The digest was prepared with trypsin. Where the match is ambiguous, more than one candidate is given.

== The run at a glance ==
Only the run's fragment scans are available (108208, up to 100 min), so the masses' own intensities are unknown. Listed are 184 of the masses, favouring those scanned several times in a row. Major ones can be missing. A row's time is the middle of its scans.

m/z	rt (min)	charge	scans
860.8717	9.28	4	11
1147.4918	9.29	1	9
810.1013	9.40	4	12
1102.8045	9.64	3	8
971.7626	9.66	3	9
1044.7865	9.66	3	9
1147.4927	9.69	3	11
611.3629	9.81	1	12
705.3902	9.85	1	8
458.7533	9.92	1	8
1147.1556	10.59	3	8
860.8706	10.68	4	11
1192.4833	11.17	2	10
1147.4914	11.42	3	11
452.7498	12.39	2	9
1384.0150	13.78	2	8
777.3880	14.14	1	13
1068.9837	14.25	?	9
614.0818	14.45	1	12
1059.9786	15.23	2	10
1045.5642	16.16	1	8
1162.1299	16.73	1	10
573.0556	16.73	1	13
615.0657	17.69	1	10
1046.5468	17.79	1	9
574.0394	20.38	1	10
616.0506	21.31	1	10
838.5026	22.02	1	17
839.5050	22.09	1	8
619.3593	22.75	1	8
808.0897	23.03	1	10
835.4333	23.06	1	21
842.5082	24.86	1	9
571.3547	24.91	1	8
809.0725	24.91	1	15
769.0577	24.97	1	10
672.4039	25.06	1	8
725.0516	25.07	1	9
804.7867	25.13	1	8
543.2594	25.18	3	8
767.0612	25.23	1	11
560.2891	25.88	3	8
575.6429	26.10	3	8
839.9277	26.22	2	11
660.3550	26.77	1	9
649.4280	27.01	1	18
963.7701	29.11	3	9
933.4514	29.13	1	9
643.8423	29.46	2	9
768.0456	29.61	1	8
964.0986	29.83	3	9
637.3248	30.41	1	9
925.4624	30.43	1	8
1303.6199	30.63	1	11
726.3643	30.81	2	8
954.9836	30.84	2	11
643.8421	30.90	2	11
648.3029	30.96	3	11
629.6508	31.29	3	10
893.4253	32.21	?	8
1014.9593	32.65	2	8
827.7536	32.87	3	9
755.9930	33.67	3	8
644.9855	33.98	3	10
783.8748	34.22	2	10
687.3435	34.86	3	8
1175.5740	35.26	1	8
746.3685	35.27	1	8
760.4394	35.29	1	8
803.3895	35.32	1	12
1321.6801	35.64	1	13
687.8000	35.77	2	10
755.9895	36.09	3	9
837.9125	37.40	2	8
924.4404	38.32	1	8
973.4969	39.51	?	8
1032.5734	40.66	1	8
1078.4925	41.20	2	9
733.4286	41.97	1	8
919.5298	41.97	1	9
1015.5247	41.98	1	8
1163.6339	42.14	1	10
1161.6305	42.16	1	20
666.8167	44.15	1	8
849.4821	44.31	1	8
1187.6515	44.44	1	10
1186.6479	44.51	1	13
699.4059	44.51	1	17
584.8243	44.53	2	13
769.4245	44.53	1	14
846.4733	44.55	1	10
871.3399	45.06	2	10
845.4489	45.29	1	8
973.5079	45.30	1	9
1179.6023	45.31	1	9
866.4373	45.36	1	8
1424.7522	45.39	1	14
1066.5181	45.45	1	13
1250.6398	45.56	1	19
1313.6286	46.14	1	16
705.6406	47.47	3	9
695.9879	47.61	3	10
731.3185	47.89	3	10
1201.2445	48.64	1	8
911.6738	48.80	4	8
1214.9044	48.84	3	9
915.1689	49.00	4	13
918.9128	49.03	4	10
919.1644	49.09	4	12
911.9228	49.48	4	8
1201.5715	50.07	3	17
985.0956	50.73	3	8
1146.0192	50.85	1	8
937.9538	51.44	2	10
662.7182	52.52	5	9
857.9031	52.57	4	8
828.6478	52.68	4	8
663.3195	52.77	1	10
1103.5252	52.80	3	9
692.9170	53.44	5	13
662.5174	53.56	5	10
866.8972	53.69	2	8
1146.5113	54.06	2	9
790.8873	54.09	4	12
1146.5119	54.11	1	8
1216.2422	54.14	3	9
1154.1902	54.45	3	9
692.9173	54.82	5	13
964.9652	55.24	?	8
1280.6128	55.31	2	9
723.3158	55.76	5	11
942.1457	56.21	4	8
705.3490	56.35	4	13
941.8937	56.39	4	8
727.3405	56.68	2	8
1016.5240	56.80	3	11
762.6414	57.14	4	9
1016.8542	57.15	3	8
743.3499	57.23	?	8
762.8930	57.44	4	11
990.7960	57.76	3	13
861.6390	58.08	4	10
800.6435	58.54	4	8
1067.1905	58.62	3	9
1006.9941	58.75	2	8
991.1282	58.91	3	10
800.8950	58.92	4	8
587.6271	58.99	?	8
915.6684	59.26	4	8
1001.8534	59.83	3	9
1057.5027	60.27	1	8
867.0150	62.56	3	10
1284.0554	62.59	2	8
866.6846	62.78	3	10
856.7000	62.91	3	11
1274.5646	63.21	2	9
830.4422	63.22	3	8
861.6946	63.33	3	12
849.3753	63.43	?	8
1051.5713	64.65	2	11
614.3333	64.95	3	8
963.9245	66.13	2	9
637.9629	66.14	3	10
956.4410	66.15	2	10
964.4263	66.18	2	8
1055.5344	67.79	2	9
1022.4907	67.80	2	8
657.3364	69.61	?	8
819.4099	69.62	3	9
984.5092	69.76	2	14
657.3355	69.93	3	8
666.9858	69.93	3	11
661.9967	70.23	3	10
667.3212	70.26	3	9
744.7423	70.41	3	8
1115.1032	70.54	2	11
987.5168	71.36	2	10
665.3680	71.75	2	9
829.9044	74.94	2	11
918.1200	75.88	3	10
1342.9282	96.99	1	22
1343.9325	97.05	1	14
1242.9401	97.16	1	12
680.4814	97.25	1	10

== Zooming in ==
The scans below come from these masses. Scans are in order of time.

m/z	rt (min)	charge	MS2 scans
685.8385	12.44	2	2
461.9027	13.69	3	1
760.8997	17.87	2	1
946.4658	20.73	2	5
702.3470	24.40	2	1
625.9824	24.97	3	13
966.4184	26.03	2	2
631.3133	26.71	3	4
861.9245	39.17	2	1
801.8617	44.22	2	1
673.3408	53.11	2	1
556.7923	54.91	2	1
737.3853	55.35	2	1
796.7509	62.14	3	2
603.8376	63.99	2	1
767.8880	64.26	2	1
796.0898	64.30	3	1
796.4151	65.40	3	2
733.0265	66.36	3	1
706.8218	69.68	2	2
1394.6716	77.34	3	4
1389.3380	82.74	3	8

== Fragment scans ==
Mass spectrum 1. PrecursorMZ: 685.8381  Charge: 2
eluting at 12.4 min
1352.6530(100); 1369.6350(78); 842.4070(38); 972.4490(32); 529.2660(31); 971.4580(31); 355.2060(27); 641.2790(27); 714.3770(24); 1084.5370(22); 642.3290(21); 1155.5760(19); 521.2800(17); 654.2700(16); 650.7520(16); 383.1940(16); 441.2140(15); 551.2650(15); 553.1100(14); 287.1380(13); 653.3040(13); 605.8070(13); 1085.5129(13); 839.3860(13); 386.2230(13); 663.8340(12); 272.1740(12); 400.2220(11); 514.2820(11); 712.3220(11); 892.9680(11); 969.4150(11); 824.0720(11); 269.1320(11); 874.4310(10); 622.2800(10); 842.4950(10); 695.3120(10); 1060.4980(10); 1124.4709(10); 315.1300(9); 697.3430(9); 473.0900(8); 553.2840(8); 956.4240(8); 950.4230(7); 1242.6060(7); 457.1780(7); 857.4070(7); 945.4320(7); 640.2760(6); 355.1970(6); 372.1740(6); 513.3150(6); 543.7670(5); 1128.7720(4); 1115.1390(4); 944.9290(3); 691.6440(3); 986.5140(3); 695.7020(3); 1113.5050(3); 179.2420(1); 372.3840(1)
Peak assignments: 272.1740 (y2), 287.1380 (b3), 383.1940 (b4-NH3), 386.2230 (y3), 400.2220 (b4), 514.2820 (y4), 529.2660 (b5), 641.2790 (b6-NH3), 642.3290 (y5), 712.3220 (b7-NH3), 839.3860 (b8-H2O), 842.4070 (y7), 857.4070 (b8), 971.4580 (y8), 1084.5370 (y9), 1155.5760 (y10), 1242.6060 (y11)
Best match: QSALEEAQQNPR
Confidence: firm, 99%
Other contenders: none

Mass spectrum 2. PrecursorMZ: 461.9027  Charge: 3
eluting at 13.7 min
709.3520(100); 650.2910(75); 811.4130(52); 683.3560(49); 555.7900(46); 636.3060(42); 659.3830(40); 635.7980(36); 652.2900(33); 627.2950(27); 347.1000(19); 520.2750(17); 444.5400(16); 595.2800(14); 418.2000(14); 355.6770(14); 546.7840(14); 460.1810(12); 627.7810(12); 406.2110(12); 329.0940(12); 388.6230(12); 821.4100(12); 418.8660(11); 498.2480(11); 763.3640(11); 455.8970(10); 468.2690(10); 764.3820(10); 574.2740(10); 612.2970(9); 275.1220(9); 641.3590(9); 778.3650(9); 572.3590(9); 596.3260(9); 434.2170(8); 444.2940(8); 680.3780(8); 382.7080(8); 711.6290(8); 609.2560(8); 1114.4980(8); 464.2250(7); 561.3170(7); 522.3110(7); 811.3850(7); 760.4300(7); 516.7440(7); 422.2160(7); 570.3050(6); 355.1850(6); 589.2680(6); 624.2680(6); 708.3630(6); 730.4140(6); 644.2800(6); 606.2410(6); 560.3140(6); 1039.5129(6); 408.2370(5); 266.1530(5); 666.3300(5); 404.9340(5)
Peak assignments: 347.1000 (internal C[+57.0215]AD), 406.2110 (y7++), 422.2160 (internal QHGV), 455.8970 (prec-H2O+++), 460.1810 (b4), 468.2690 (y4), 520.2750 (y9++), 546.7840 (y10-H2O++), 555.7900 (y10++), 596.3260 (y5), 627.2950 (y11-NH3++), 635.7980 (y11++), 666.3300 (y6-NH3), 683.3560 (y6), 811.4130 (y7), 1039.5129 (y9)
Best match: LC[+57.0215]ADIQSQHGVR
Confidence: firm, 99%
Other contenders: none

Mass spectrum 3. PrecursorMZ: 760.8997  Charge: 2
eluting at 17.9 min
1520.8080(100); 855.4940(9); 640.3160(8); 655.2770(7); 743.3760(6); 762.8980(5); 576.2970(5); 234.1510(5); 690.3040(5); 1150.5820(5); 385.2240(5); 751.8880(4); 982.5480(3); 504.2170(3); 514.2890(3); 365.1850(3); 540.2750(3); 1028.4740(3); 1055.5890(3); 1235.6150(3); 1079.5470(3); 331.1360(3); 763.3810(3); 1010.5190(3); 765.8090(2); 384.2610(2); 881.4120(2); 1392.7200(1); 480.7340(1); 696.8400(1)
Peak assignments: 365.1850 (y3), 540.2750 (y10++), 640.3160 (y12++), 751.8880 (prec-H2O++), 855.4940 (b8), 1055.5890 (b10), 1079.5470 (y10), 1150.5820 (y11), 1392.7200 (y13), 1520.8080 (prec)
Best match: KIEAAKDVAETMSK
Confidence: firm, 99%
Other contenders: none

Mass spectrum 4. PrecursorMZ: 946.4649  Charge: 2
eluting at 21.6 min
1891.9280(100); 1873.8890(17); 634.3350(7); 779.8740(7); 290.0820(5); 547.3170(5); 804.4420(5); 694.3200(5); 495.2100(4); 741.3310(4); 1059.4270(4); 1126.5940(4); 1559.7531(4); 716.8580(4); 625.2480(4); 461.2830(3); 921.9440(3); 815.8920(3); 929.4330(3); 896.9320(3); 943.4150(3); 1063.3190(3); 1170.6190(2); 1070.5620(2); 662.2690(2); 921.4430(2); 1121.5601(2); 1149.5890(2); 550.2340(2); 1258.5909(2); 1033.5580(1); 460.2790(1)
Peak assignments: 460.2790 (y4), 547.3170 (y5), 634.3350 (y6), 779.8740 (y14++), 804.4420 (y8), 896.9320 (y16++), 1170.6190 (y11), 1258.5909 (b11), 1891.9280 (prec)
Best match: VYAC[+57.0215]EVTHQGLSSP[+15.9949]VTK
Confidence: speculative, 35%
Other contenders: none

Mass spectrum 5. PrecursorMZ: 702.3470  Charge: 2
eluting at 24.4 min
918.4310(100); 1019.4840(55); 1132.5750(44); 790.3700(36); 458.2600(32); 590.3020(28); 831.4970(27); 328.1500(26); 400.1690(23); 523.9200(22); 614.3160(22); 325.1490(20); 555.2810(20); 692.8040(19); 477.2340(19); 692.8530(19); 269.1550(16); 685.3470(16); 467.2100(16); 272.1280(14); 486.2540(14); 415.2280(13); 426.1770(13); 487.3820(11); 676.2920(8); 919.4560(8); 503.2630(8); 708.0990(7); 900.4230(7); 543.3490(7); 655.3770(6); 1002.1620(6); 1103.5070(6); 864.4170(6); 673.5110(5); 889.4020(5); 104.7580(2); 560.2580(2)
Peak assignments: 272.1280 (b3), 458.2600 (a5), 486.2540 (b5), 503.2630 (y5), 590.3020 (y6), 614.3160 (b7), 685.3470 (b8), 790.3700 (y8), 900.4230 (y10-H2O), 918.4310 (y10), 1019.4840 (y11), 1103.5070 (b12), 1132.5750 (y12)
Best match: AAEITGAAESAMGPK
Confidence: firm, 99%
Other contenders: none

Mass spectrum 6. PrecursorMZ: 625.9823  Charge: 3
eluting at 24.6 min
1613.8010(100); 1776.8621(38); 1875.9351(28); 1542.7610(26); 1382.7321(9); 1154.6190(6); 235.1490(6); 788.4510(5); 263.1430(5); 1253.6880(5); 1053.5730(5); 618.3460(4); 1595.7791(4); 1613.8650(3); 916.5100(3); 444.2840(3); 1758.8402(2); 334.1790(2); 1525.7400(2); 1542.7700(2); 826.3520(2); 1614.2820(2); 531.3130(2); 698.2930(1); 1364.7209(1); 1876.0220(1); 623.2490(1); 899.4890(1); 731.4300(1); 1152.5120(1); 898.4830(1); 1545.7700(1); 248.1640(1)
Peak assignments: 248.1640 (y2), 263.1430 (b2), 334.1790 (b3), 444.2840 (y4), 531.3130 (y5), 618.3460 (y6), 623.2490 (b5), 731.4300 (y7), 788.4510 (y8), 899.4890 (y9-NH3), 916.5100 (y9), 1053.5730 (y10), 1154.6190 (y11), 1253.6880 (y12), 1364.7209 (y13-H2O), 1382.7321 (y13), 1525.7400 (y14-NH3), 1542.7610 (y14), 1595.7791 (y15-H2O), 1613.8010 (y15), 1758.8402 (y16-H2O), 1776.8621 (y16), 1875.9351 (prec)
Best match: VYAC[+57.0215]EVTHQGLSSPVTK
Confidence: firm, 99%
Other contenders: none

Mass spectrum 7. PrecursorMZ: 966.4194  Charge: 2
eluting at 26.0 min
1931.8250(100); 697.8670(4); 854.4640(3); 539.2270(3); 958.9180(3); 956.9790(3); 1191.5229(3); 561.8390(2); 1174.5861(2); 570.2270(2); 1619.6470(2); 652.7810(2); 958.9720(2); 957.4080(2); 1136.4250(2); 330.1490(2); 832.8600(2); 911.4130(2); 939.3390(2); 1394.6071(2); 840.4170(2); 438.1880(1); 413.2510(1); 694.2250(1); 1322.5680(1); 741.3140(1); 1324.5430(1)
Peak assignments: 438.1880 (y3), 539.2270 (y4), 652.7810 (b11-H2O++), 741.3140 (y6), 957.4080 (prec-H2O++), 1191.5229 (b10), 1322.5680 (b11), 1931.8250 (prec)
Best match: LAEQAERYDDMATC[+57.0215]MK
Confidence: good, 90%
Other contenders: none

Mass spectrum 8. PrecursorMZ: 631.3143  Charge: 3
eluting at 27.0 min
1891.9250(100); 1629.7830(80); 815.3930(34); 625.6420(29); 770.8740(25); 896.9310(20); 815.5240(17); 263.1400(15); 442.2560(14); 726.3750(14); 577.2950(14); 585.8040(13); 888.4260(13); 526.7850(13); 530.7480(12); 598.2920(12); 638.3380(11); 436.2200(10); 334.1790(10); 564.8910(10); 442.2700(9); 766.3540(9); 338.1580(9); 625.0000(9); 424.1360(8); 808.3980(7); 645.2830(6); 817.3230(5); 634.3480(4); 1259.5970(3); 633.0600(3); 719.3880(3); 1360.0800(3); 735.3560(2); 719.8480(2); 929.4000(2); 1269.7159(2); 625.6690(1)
Peak assignments: 263.1400 (b2), 334.1790 (b3), 442.2700 (y4-H2O), 577.2950 (y11-NH3++), 585.8040 (y11++), 598.2920 (y16+++), 625.6420 (prec-NH3+++), 634.3480 (y6), 770.8740 (y14-H2O++), 815.3930 (y15++), 888.4260 (y16-NH3++), 896.9310 (y16++), 1629.7830 (y15), 1891.9250 (prec)
Best match: VYAC[+57.0215]EVTHQGLSSP[+15.9949]VTK
Confidence: speculative, 35%
Other contenders: none

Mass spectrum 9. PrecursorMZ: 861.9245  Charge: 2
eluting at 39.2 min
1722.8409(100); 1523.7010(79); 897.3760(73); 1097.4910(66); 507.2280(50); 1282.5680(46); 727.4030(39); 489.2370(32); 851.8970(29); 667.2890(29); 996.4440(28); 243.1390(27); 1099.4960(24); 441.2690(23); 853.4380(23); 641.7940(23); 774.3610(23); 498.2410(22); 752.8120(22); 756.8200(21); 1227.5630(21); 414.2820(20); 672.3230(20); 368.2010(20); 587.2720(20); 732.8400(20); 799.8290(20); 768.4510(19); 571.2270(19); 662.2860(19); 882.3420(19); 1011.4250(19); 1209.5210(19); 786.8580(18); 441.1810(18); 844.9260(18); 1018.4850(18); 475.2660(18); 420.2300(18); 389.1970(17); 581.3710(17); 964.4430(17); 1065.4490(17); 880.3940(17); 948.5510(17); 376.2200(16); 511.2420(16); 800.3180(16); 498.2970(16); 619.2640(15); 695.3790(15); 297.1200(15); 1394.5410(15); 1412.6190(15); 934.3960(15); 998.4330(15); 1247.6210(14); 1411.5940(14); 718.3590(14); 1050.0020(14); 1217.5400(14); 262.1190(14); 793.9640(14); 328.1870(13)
Peak assignments: 441.2690 (b4), 498.2970 (b5), 507.2280 (y4), 641.7940 (y11++), 727.4030 (b7), 897.3760 (y7), 996.4440 (y8), 1097.4910 (y9), 1282.5680 (y11), 1411.5940 (y12), 1722.8409 (prec)
Best match: VVIEGQTVDFQC[+57.0215]EAK
Confidence: firm, 99%
Other contenders: none

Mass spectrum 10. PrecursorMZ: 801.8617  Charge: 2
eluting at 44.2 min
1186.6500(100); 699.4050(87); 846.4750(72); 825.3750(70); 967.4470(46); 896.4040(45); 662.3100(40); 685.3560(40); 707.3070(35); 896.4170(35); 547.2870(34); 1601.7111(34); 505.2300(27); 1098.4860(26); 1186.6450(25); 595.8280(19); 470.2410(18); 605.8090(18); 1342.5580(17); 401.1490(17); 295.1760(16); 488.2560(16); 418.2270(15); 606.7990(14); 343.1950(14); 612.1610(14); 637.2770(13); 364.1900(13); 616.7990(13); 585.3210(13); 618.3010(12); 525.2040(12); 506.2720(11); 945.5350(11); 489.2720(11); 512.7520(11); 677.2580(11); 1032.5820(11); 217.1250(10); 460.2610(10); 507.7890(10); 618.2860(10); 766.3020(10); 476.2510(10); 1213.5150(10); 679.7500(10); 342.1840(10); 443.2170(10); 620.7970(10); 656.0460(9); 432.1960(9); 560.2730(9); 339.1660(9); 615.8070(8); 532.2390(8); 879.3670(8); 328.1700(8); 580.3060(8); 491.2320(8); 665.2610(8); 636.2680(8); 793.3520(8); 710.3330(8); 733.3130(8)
Peak assignments: 476.2510 (y4), 505.2300 (b4), 547.2870 (y5), 636.2680 (b5), 662.3100 (y6), 707.3070 (b6), 793.3520 (prec-NH3++), 825.3750 (y7), 896.4170 (y8), 967.4470 (y9), 1098.4860 (y10), 1213.5150 (y11), 1342.5580 (y12)
Best match: LFEDMAAYDATAER
Confidence: firm, 99%
Other contenders: none

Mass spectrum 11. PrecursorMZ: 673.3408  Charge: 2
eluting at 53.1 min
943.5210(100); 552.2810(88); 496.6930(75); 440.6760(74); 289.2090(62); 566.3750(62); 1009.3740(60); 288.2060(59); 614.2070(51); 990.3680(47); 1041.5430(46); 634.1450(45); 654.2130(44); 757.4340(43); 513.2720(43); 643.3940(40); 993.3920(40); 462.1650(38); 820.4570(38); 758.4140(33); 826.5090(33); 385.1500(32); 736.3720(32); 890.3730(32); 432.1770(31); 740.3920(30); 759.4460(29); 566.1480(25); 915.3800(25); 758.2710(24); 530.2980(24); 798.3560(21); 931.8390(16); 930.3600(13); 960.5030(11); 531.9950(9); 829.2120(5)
Peak assignments: 288.2060 (y2), 552.2810 (y8++), 643.3940 (y5), 757.4340 (y6), 943.5210 (y7)
Best match: EIC[+57.0215]WNLQNIR
Confidence: good, 95%
Other contenders: none

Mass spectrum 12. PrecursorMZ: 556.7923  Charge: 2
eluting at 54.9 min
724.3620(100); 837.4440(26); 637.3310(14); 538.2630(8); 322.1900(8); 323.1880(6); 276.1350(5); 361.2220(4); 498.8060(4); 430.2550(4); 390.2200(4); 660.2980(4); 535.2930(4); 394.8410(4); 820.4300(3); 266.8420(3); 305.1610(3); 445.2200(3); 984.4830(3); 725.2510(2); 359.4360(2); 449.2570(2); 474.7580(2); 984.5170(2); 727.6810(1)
Peak assignments: 276.1350 (b3), 305.1610 (y2-NH3), 322.1900 (y2), 538.2630 (y4), 637.3310 (y5), 724.3620 (y6), 837.4440 (y7), 984.5170 (y8)
Best match: AGFISVTDFR
Confidence: firm, 99%
Other contenders: none

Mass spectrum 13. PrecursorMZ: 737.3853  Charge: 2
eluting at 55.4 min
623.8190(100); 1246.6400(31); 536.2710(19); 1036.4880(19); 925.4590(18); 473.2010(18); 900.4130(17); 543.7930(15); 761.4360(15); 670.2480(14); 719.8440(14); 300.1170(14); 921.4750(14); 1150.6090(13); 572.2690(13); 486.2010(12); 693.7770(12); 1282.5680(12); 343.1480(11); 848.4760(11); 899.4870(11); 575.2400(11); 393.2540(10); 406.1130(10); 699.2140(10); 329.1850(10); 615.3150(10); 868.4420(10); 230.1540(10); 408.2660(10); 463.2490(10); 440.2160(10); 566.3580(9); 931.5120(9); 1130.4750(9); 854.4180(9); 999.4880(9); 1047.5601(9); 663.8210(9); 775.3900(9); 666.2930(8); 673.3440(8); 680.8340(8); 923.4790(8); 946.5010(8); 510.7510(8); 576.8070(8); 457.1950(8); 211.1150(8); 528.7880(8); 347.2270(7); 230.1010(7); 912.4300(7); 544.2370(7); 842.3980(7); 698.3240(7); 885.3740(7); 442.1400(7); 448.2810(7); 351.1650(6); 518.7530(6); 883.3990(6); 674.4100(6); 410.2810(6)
Peak assignments: 230.1540 (y2-H2O), 347.2270 (y3), 440.2160 (internal NPLD), 486.2010 (internal PLDC[+57.0215]), 518.7530 (y9++), 536.2710 (b5-NH3), 615.3150 (y11-NH3++), 623.8190 (y11++), 674.4100 (y6), 680.8340 (y12++), 761.4360 (y7), 921.4750 (y8), 1036.4880 (y9), 1246.6400 (y11)
Best match: INPLDC[+57.0215]SLVDVTK
Confidence: firm, 99%
Other contenders: none

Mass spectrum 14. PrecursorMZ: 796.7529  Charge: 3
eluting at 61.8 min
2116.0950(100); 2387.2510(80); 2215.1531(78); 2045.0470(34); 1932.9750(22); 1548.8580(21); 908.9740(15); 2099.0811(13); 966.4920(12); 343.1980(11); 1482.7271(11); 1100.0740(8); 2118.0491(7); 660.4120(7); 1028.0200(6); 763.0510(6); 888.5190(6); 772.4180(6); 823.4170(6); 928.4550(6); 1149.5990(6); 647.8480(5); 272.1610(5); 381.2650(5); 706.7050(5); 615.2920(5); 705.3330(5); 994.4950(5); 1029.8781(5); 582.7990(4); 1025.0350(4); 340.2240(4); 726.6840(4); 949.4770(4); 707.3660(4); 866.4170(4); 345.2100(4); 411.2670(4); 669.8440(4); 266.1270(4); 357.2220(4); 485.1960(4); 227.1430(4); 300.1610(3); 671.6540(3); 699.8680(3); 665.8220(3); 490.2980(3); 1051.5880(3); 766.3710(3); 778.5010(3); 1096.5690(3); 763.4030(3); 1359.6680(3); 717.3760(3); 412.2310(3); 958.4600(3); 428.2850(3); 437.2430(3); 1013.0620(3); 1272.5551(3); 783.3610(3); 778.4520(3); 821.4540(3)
Peak assignments: 266.1270 (internal HQ), 272.1610 (b3), 343.1980 (b4), 490.2980 (y4), 660.4120 (y6), 707.3660 (y12-NH3++), 763.4030 (y13-H2O++), 772.4180 (y13++), 888.5190 (y8), 908.9740 (y15++), 949.4770 (b17++), 966.4920 (y16++), 1051.5880 (y9), 1482.7271 (b13-NH3), 2045.0470 (y17), 2099.0811 (y18-NH3), 2116.0950 (y18), 2215.1531 (y19), 2387.2510 (prec)
Best match: TAVALDC[+57.0215]ILHQNYLN[+0.9840]GLTNKK via the M+1 peak
Confidence: fair, 75%
Other contenders: none

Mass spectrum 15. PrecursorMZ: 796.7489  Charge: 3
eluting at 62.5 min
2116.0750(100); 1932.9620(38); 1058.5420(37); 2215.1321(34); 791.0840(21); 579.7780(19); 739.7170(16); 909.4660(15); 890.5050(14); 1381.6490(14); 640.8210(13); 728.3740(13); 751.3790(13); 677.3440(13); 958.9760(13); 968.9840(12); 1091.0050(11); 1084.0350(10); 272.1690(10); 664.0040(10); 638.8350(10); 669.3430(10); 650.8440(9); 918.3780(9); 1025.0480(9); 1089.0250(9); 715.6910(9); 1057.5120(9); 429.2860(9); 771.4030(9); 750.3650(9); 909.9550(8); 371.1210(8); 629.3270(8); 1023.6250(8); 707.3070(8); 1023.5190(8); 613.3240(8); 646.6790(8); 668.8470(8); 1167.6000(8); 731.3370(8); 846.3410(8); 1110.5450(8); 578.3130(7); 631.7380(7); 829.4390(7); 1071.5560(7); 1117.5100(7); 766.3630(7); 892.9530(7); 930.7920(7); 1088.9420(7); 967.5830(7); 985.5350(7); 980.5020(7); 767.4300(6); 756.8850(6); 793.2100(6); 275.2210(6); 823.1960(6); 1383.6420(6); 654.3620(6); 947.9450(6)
Peak assignments: 638.8350 (y11-H2O++), 668.8470 (b12++), 669.3430 (b12++ isotope), 731.3370 (b7), 750.3650 (b13++), 791.0840 (prec-NH3+++), 829.4390 (y14++), 892.9530 (b16++), 909.4660 (y15++), 1023.5190 (y17++), 1057.5120 (b19++), 1932.9620 (y16)
Best match: TAVALDC[+57.0215]ILHQNYLN[+0.9840]GLTN[+0.9840]KK
Confidence: speculative, 30%
Other contenders: none

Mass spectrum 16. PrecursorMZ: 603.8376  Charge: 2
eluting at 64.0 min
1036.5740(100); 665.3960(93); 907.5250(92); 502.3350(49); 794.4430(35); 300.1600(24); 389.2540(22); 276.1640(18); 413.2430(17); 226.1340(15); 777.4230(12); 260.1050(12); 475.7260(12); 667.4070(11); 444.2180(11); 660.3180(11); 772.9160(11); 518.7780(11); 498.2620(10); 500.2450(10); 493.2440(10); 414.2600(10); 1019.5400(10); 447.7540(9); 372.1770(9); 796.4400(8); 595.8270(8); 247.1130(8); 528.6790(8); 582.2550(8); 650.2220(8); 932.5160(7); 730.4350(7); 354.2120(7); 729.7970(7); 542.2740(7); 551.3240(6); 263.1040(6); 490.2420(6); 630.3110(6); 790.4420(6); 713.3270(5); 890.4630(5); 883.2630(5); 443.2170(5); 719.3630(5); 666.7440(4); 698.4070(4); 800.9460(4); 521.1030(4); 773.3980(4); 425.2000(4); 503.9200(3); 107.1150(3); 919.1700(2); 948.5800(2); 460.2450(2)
Peak assignments: 276.1640 (y2), 300.1600 (b3), 372.1770 (internal ELE), 389.2540 (y3), 413.2430 (b4), 502.3350 (y4), 518.7780 (y8++), 542.2740 (b5), 665.3960 (y5), 777.4230 (y6-NH3), 794.4430 (y6), 907.5250 (y7), 1019.5400 (y8-NH3), 1036.5740 (y8)
Best match: AVELEYLLTR
Confidence: firm, 99%
Other contenders: none

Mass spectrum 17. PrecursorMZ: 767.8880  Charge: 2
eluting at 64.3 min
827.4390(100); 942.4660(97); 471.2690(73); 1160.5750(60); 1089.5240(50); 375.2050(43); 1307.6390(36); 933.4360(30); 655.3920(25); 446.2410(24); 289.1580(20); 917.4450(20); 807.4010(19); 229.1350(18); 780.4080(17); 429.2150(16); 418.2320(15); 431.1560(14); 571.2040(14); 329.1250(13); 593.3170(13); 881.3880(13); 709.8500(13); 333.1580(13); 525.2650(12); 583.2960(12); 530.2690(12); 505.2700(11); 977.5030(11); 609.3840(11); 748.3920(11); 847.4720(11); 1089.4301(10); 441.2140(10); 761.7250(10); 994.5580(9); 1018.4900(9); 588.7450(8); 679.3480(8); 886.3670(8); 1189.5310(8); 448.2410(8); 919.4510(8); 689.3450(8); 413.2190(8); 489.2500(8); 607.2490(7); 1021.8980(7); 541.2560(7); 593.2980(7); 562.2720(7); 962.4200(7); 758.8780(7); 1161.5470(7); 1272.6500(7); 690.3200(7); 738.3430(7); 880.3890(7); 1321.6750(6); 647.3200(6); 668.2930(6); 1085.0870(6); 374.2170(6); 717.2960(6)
Peak assignments: 374.2170 (y4), 375.2050 (b3), 429.2150 (b4-NH3), 446.2410 (b4), 471.2690 (y5), 593.3170 (b5), 655.3920 (y7), 690.3200 (b6-H2O), 758.8780 (prec-H2O++), 827.4390 (y9), 880.3890 (b8), 942.4660 (y10), 1089.5240 (y11), 1160.5750 (y12), 1161.5470 (b11), 1307.6390 (y13)
Best match: NLFAFDGDLAPGAAR
Confidence: firm, 99%
Other contenders: none

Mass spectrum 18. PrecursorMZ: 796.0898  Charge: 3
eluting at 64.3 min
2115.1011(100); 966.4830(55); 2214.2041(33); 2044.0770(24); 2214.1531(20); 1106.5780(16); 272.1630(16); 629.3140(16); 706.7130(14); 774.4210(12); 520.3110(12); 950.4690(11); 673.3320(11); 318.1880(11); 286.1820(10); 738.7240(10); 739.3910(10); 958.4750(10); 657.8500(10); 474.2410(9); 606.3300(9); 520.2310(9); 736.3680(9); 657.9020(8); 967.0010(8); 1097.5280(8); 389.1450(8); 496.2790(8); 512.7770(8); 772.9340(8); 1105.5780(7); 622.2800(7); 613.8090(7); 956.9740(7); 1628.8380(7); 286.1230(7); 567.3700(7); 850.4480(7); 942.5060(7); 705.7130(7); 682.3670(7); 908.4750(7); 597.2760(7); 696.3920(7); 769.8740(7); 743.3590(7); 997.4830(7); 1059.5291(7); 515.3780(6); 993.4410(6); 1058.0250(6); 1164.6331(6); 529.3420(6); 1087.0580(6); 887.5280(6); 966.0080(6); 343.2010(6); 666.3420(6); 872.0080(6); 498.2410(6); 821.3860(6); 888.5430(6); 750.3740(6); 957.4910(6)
Peak assignments: 272.1630 (b3), 343.2010 (b4), 738.7240 (y19+++), 750.3740 (b13++), 887.5280 (y8), 908.4750 (y15++), 956.9740 (y16-H2O++), 957.4910 (b9), 966.0080 (y16++), 1164.6331 (y10), 2044.0770 (y17), 2115.1011 (y18), 2214.1531 (y19)
Best match: TAVALDC[+57.0215]ILHQNYLNGLTNKK
Confidence: good, 90%
Other contenders: none

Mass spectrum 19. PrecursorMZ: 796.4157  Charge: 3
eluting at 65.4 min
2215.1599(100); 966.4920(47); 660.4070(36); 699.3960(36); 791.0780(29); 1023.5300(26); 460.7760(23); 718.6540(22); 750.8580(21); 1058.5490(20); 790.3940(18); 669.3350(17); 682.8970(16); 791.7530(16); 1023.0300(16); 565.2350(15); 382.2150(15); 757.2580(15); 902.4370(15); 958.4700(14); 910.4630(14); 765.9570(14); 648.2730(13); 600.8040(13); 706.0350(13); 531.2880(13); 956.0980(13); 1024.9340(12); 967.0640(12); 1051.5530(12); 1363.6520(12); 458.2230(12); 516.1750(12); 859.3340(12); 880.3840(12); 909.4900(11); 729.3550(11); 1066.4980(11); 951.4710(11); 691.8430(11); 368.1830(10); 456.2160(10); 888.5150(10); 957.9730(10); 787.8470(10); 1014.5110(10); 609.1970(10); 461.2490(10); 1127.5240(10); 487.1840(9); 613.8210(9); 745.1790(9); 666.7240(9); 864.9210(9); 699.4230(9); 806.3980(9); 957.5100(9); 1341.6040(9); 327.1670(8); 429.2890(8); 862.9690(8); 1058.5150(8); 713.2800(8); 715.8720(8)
Compared with scan 18, this peptide measures about 0.98 Da heavier. The peaks in common include scan 18's b9. Moved by the same mass, divided by the ion's charge: scan 18's y8 to 888.5150, y16++ to 966.4920, y19 to 2215.1599.
Peak assignments: 660.4070 (y6), 706.0350 (y18+++), 715.8720 (y12++), 888.5150 (y8), 957.5100 (b9), 957.9730 (y16-NH3++), 958.4700 (y16-NH3++ isotope), 966.4920 (y16++), 1014.5110 (y17-NH3++), 1023.0300 (y17++), 1023.5300 (y17++ isotope), 1058.5490 (y18++), 2215.1599 (y19)
Best match: TAVALDC[+57.0215]ILHQNYLN[+0.9840]GLTNKK
Confidence: good, 85%
Other contenders: none

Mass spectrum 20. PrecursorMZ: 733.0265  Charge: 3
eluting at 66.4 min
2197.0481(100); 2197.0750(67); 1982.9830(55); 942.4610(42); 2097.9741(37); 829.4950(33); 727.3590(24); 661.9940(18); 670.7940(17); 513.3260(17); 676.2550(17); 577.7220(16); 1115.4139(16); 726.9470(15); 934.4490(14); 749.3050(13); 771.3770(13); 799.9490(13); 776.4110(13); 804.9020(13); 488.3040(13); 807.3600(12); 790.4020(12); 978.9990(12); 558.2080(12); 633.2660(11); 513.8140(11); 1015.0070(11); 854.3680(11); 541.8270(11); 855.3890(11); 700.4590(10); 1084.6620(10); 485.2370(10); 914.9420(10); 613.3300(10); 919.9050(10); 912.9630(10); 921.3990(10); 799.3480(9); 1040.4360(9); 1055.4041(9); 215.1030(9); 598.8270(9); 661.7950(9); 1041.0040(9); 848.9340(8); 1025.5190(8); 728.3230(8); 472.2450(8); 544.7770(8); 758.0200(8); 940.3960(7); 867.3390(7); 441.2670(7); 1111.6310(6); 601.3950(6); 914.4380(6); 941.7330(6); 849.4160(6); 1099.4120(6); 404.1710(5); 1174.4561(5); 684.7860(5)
Peak assignments: 215.1030 (b2), 441.2670 (internal VEVL), 488.3040 (y4), 541.8270 (y10++), 558.2080 (b11++), 577.7220 (b12-H2O++), 601.3950 (y5), 684.7860 (b14++), 700.4590 (y6), 727.3590 (prec-NH3+++), 749.3050 (b15++), 804.9020 (y15++), 829.4950 (y7), 855.3890 (b17++), 919.9050 (b18++), 942.4610 (y18++), 1041.0040 (y20-NH3++), 1115.4139 (b11), 1982.9830 (y19), 2097.9741 (y20), 2197.0481 (prec)
Best match: VDVGMSHGC[+57.0215]GDGPVEVLEVLK
Confidence: firm, 99%
Other contenders: none

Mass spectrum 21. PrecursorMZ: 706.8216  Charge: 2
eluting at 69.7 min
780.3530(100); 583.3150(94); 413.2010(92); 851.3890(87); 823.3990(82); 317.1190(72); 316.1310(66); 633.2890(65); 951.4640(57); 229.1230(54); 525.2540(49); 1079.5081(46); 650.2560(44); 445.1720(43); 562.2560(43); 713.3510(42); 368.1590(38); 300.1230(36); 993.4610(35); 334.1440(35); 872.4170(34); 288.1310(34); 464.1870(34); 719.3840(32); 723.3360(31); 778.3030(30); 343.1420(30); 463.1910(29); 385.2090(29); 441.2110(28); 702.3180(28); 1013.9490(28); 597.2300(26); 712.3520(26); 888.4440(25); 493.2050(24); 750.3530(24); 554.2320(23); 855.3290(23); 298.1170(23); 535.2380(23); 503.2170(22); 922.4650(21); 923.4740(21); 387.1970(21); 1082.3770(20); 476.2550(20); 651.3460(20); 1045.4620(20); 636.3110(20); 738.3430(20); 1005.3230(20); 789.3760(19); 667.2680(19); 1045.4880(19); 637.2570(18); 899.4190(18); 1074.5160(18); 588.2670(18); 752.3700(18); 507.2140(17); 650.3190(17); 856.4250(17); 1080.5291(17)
Peak assignments: 316.1310 (y2-H2O), 334.1440 (y2), 368.1590 (b3), 413.2010 (internal PSDI), 445.1720 (y3-H2O), 463.1910 (y3), 562.2560 (y4), 633.2890 (y5), 667.2680 (b6), 780.3530 (b7), 823.3990 (a8), 851.3890 (b8), 1045.4880 (y9), 1079.5081 (b10)
Best match: GFYPSDIAVEWE
Confidence: firm, 99%
Other contenders: none

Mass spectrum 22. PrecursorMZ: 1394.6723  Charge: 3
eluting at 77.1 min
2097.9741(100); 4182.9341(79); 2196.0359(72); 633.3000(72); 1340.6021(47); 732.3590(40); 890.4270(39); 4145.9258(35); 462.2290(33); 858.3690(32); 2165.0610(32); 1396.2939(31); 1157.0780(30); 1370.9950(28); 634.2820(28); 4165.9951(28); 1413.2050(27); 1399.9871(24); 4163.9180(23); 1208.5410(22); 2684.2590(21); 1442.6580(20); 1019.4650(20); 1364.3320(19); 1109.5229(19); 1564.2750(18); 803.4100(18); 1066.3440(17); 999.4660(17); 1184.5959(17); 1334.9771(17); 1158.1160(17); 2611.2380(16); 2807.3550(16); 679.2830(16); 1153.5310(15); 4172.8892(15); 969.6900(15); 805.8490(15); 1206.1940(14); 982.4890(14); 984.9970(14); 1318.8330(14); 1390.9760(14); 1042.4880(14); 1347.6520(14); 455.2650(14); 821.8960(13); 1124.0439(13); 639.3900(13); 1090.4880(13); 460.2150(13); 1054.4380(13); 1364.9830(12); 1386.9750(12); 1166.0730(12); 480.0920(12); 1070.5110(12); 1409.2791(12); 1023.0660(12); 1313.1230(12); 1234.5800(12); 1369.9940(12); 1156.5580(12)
Peak assignments: no ion series assigned
Best match: not identified

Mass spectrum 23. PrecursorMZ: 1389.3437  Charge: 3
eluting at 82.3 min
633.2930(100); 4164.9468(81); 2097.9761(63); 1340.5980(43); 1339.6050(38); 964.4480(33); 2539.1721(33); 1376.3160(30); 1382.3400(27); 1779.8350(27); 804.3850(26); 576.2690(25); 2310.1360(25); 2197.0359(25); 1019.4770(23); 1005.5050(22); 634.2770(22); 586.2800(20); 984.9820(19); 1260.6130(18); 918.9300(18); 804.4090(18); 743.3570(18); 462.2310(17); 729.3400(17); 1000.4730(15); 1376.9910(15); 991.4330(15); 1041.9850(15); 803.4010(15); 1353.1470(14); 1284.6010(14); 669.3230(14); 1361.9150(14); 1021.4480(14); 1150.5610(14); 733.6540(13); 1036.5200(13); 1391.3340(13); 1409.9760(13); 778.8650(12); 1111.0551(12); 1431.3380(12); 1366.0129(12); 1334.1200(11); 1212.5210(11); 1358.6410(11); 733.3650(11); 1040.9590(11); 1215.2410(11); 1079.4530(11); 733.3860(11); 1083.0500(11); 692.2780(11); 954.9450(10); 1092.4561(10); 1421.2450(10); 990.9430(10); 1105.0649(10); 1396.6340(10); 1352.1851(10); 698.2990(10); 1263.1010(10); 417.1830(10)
Peak assignments: no ion series assigned
Best match: no peptide assigned

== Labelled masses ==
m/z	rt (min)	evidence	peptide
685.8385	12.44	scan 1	QSALEEAQQNPR
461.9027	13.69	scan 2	LC[+57.0215]ADIQSQHGVR
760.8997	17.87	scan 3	KIEAAKDVAETMSK
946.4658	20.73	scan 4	VYAC[+57.0215]EVTHQGLSSP[+15.9949]VTK (only a guess)
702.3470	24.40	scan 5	AAEITGAAESAMGPK
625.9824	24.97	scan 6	VYAC[+57.0215]EVTHQGLSSPVTK
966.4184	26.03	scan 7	LAEQAERYDDMATC[+57.0215]MK
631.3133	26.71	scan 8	VYAC[+57.0215]EVTHQGLSSP[+15.9949]VTK (only a guess)
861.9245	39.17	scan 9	VVIEGQTVDFQC[+57.0215]EAK
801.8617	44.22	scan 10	LFEDMAAYDATAER
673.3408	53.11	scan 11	EIC[+57.0215]WNLQNIR
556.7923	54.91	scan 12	AGFISVTDFR
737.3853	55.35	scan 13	INPLDC[+57.0215]SLVDVTK
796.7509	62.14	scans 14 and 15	TAVALDC[+57.0215]ILHQNYLN[+0.9840]GLTNKK via the M+1 peak (uncertain)
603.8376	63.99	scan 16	AVELEYLLTR
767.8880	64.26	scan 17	NLFAFDGDLAPGAAR
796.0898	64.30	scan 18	TAVALDC[+57.0215]ILHQNYLNGLTNKK
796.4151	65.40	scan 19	TAVALDC[+57.0215]ILHQNYLN[+0.9840]GLTNKK
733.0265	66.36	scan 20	VDVGMSHGC[+57.0215]GDGPVEVLEVLK
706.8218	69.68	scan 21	GFYPSDIAVEWE
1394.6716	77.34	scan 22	unknown
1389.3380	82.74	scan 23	unknown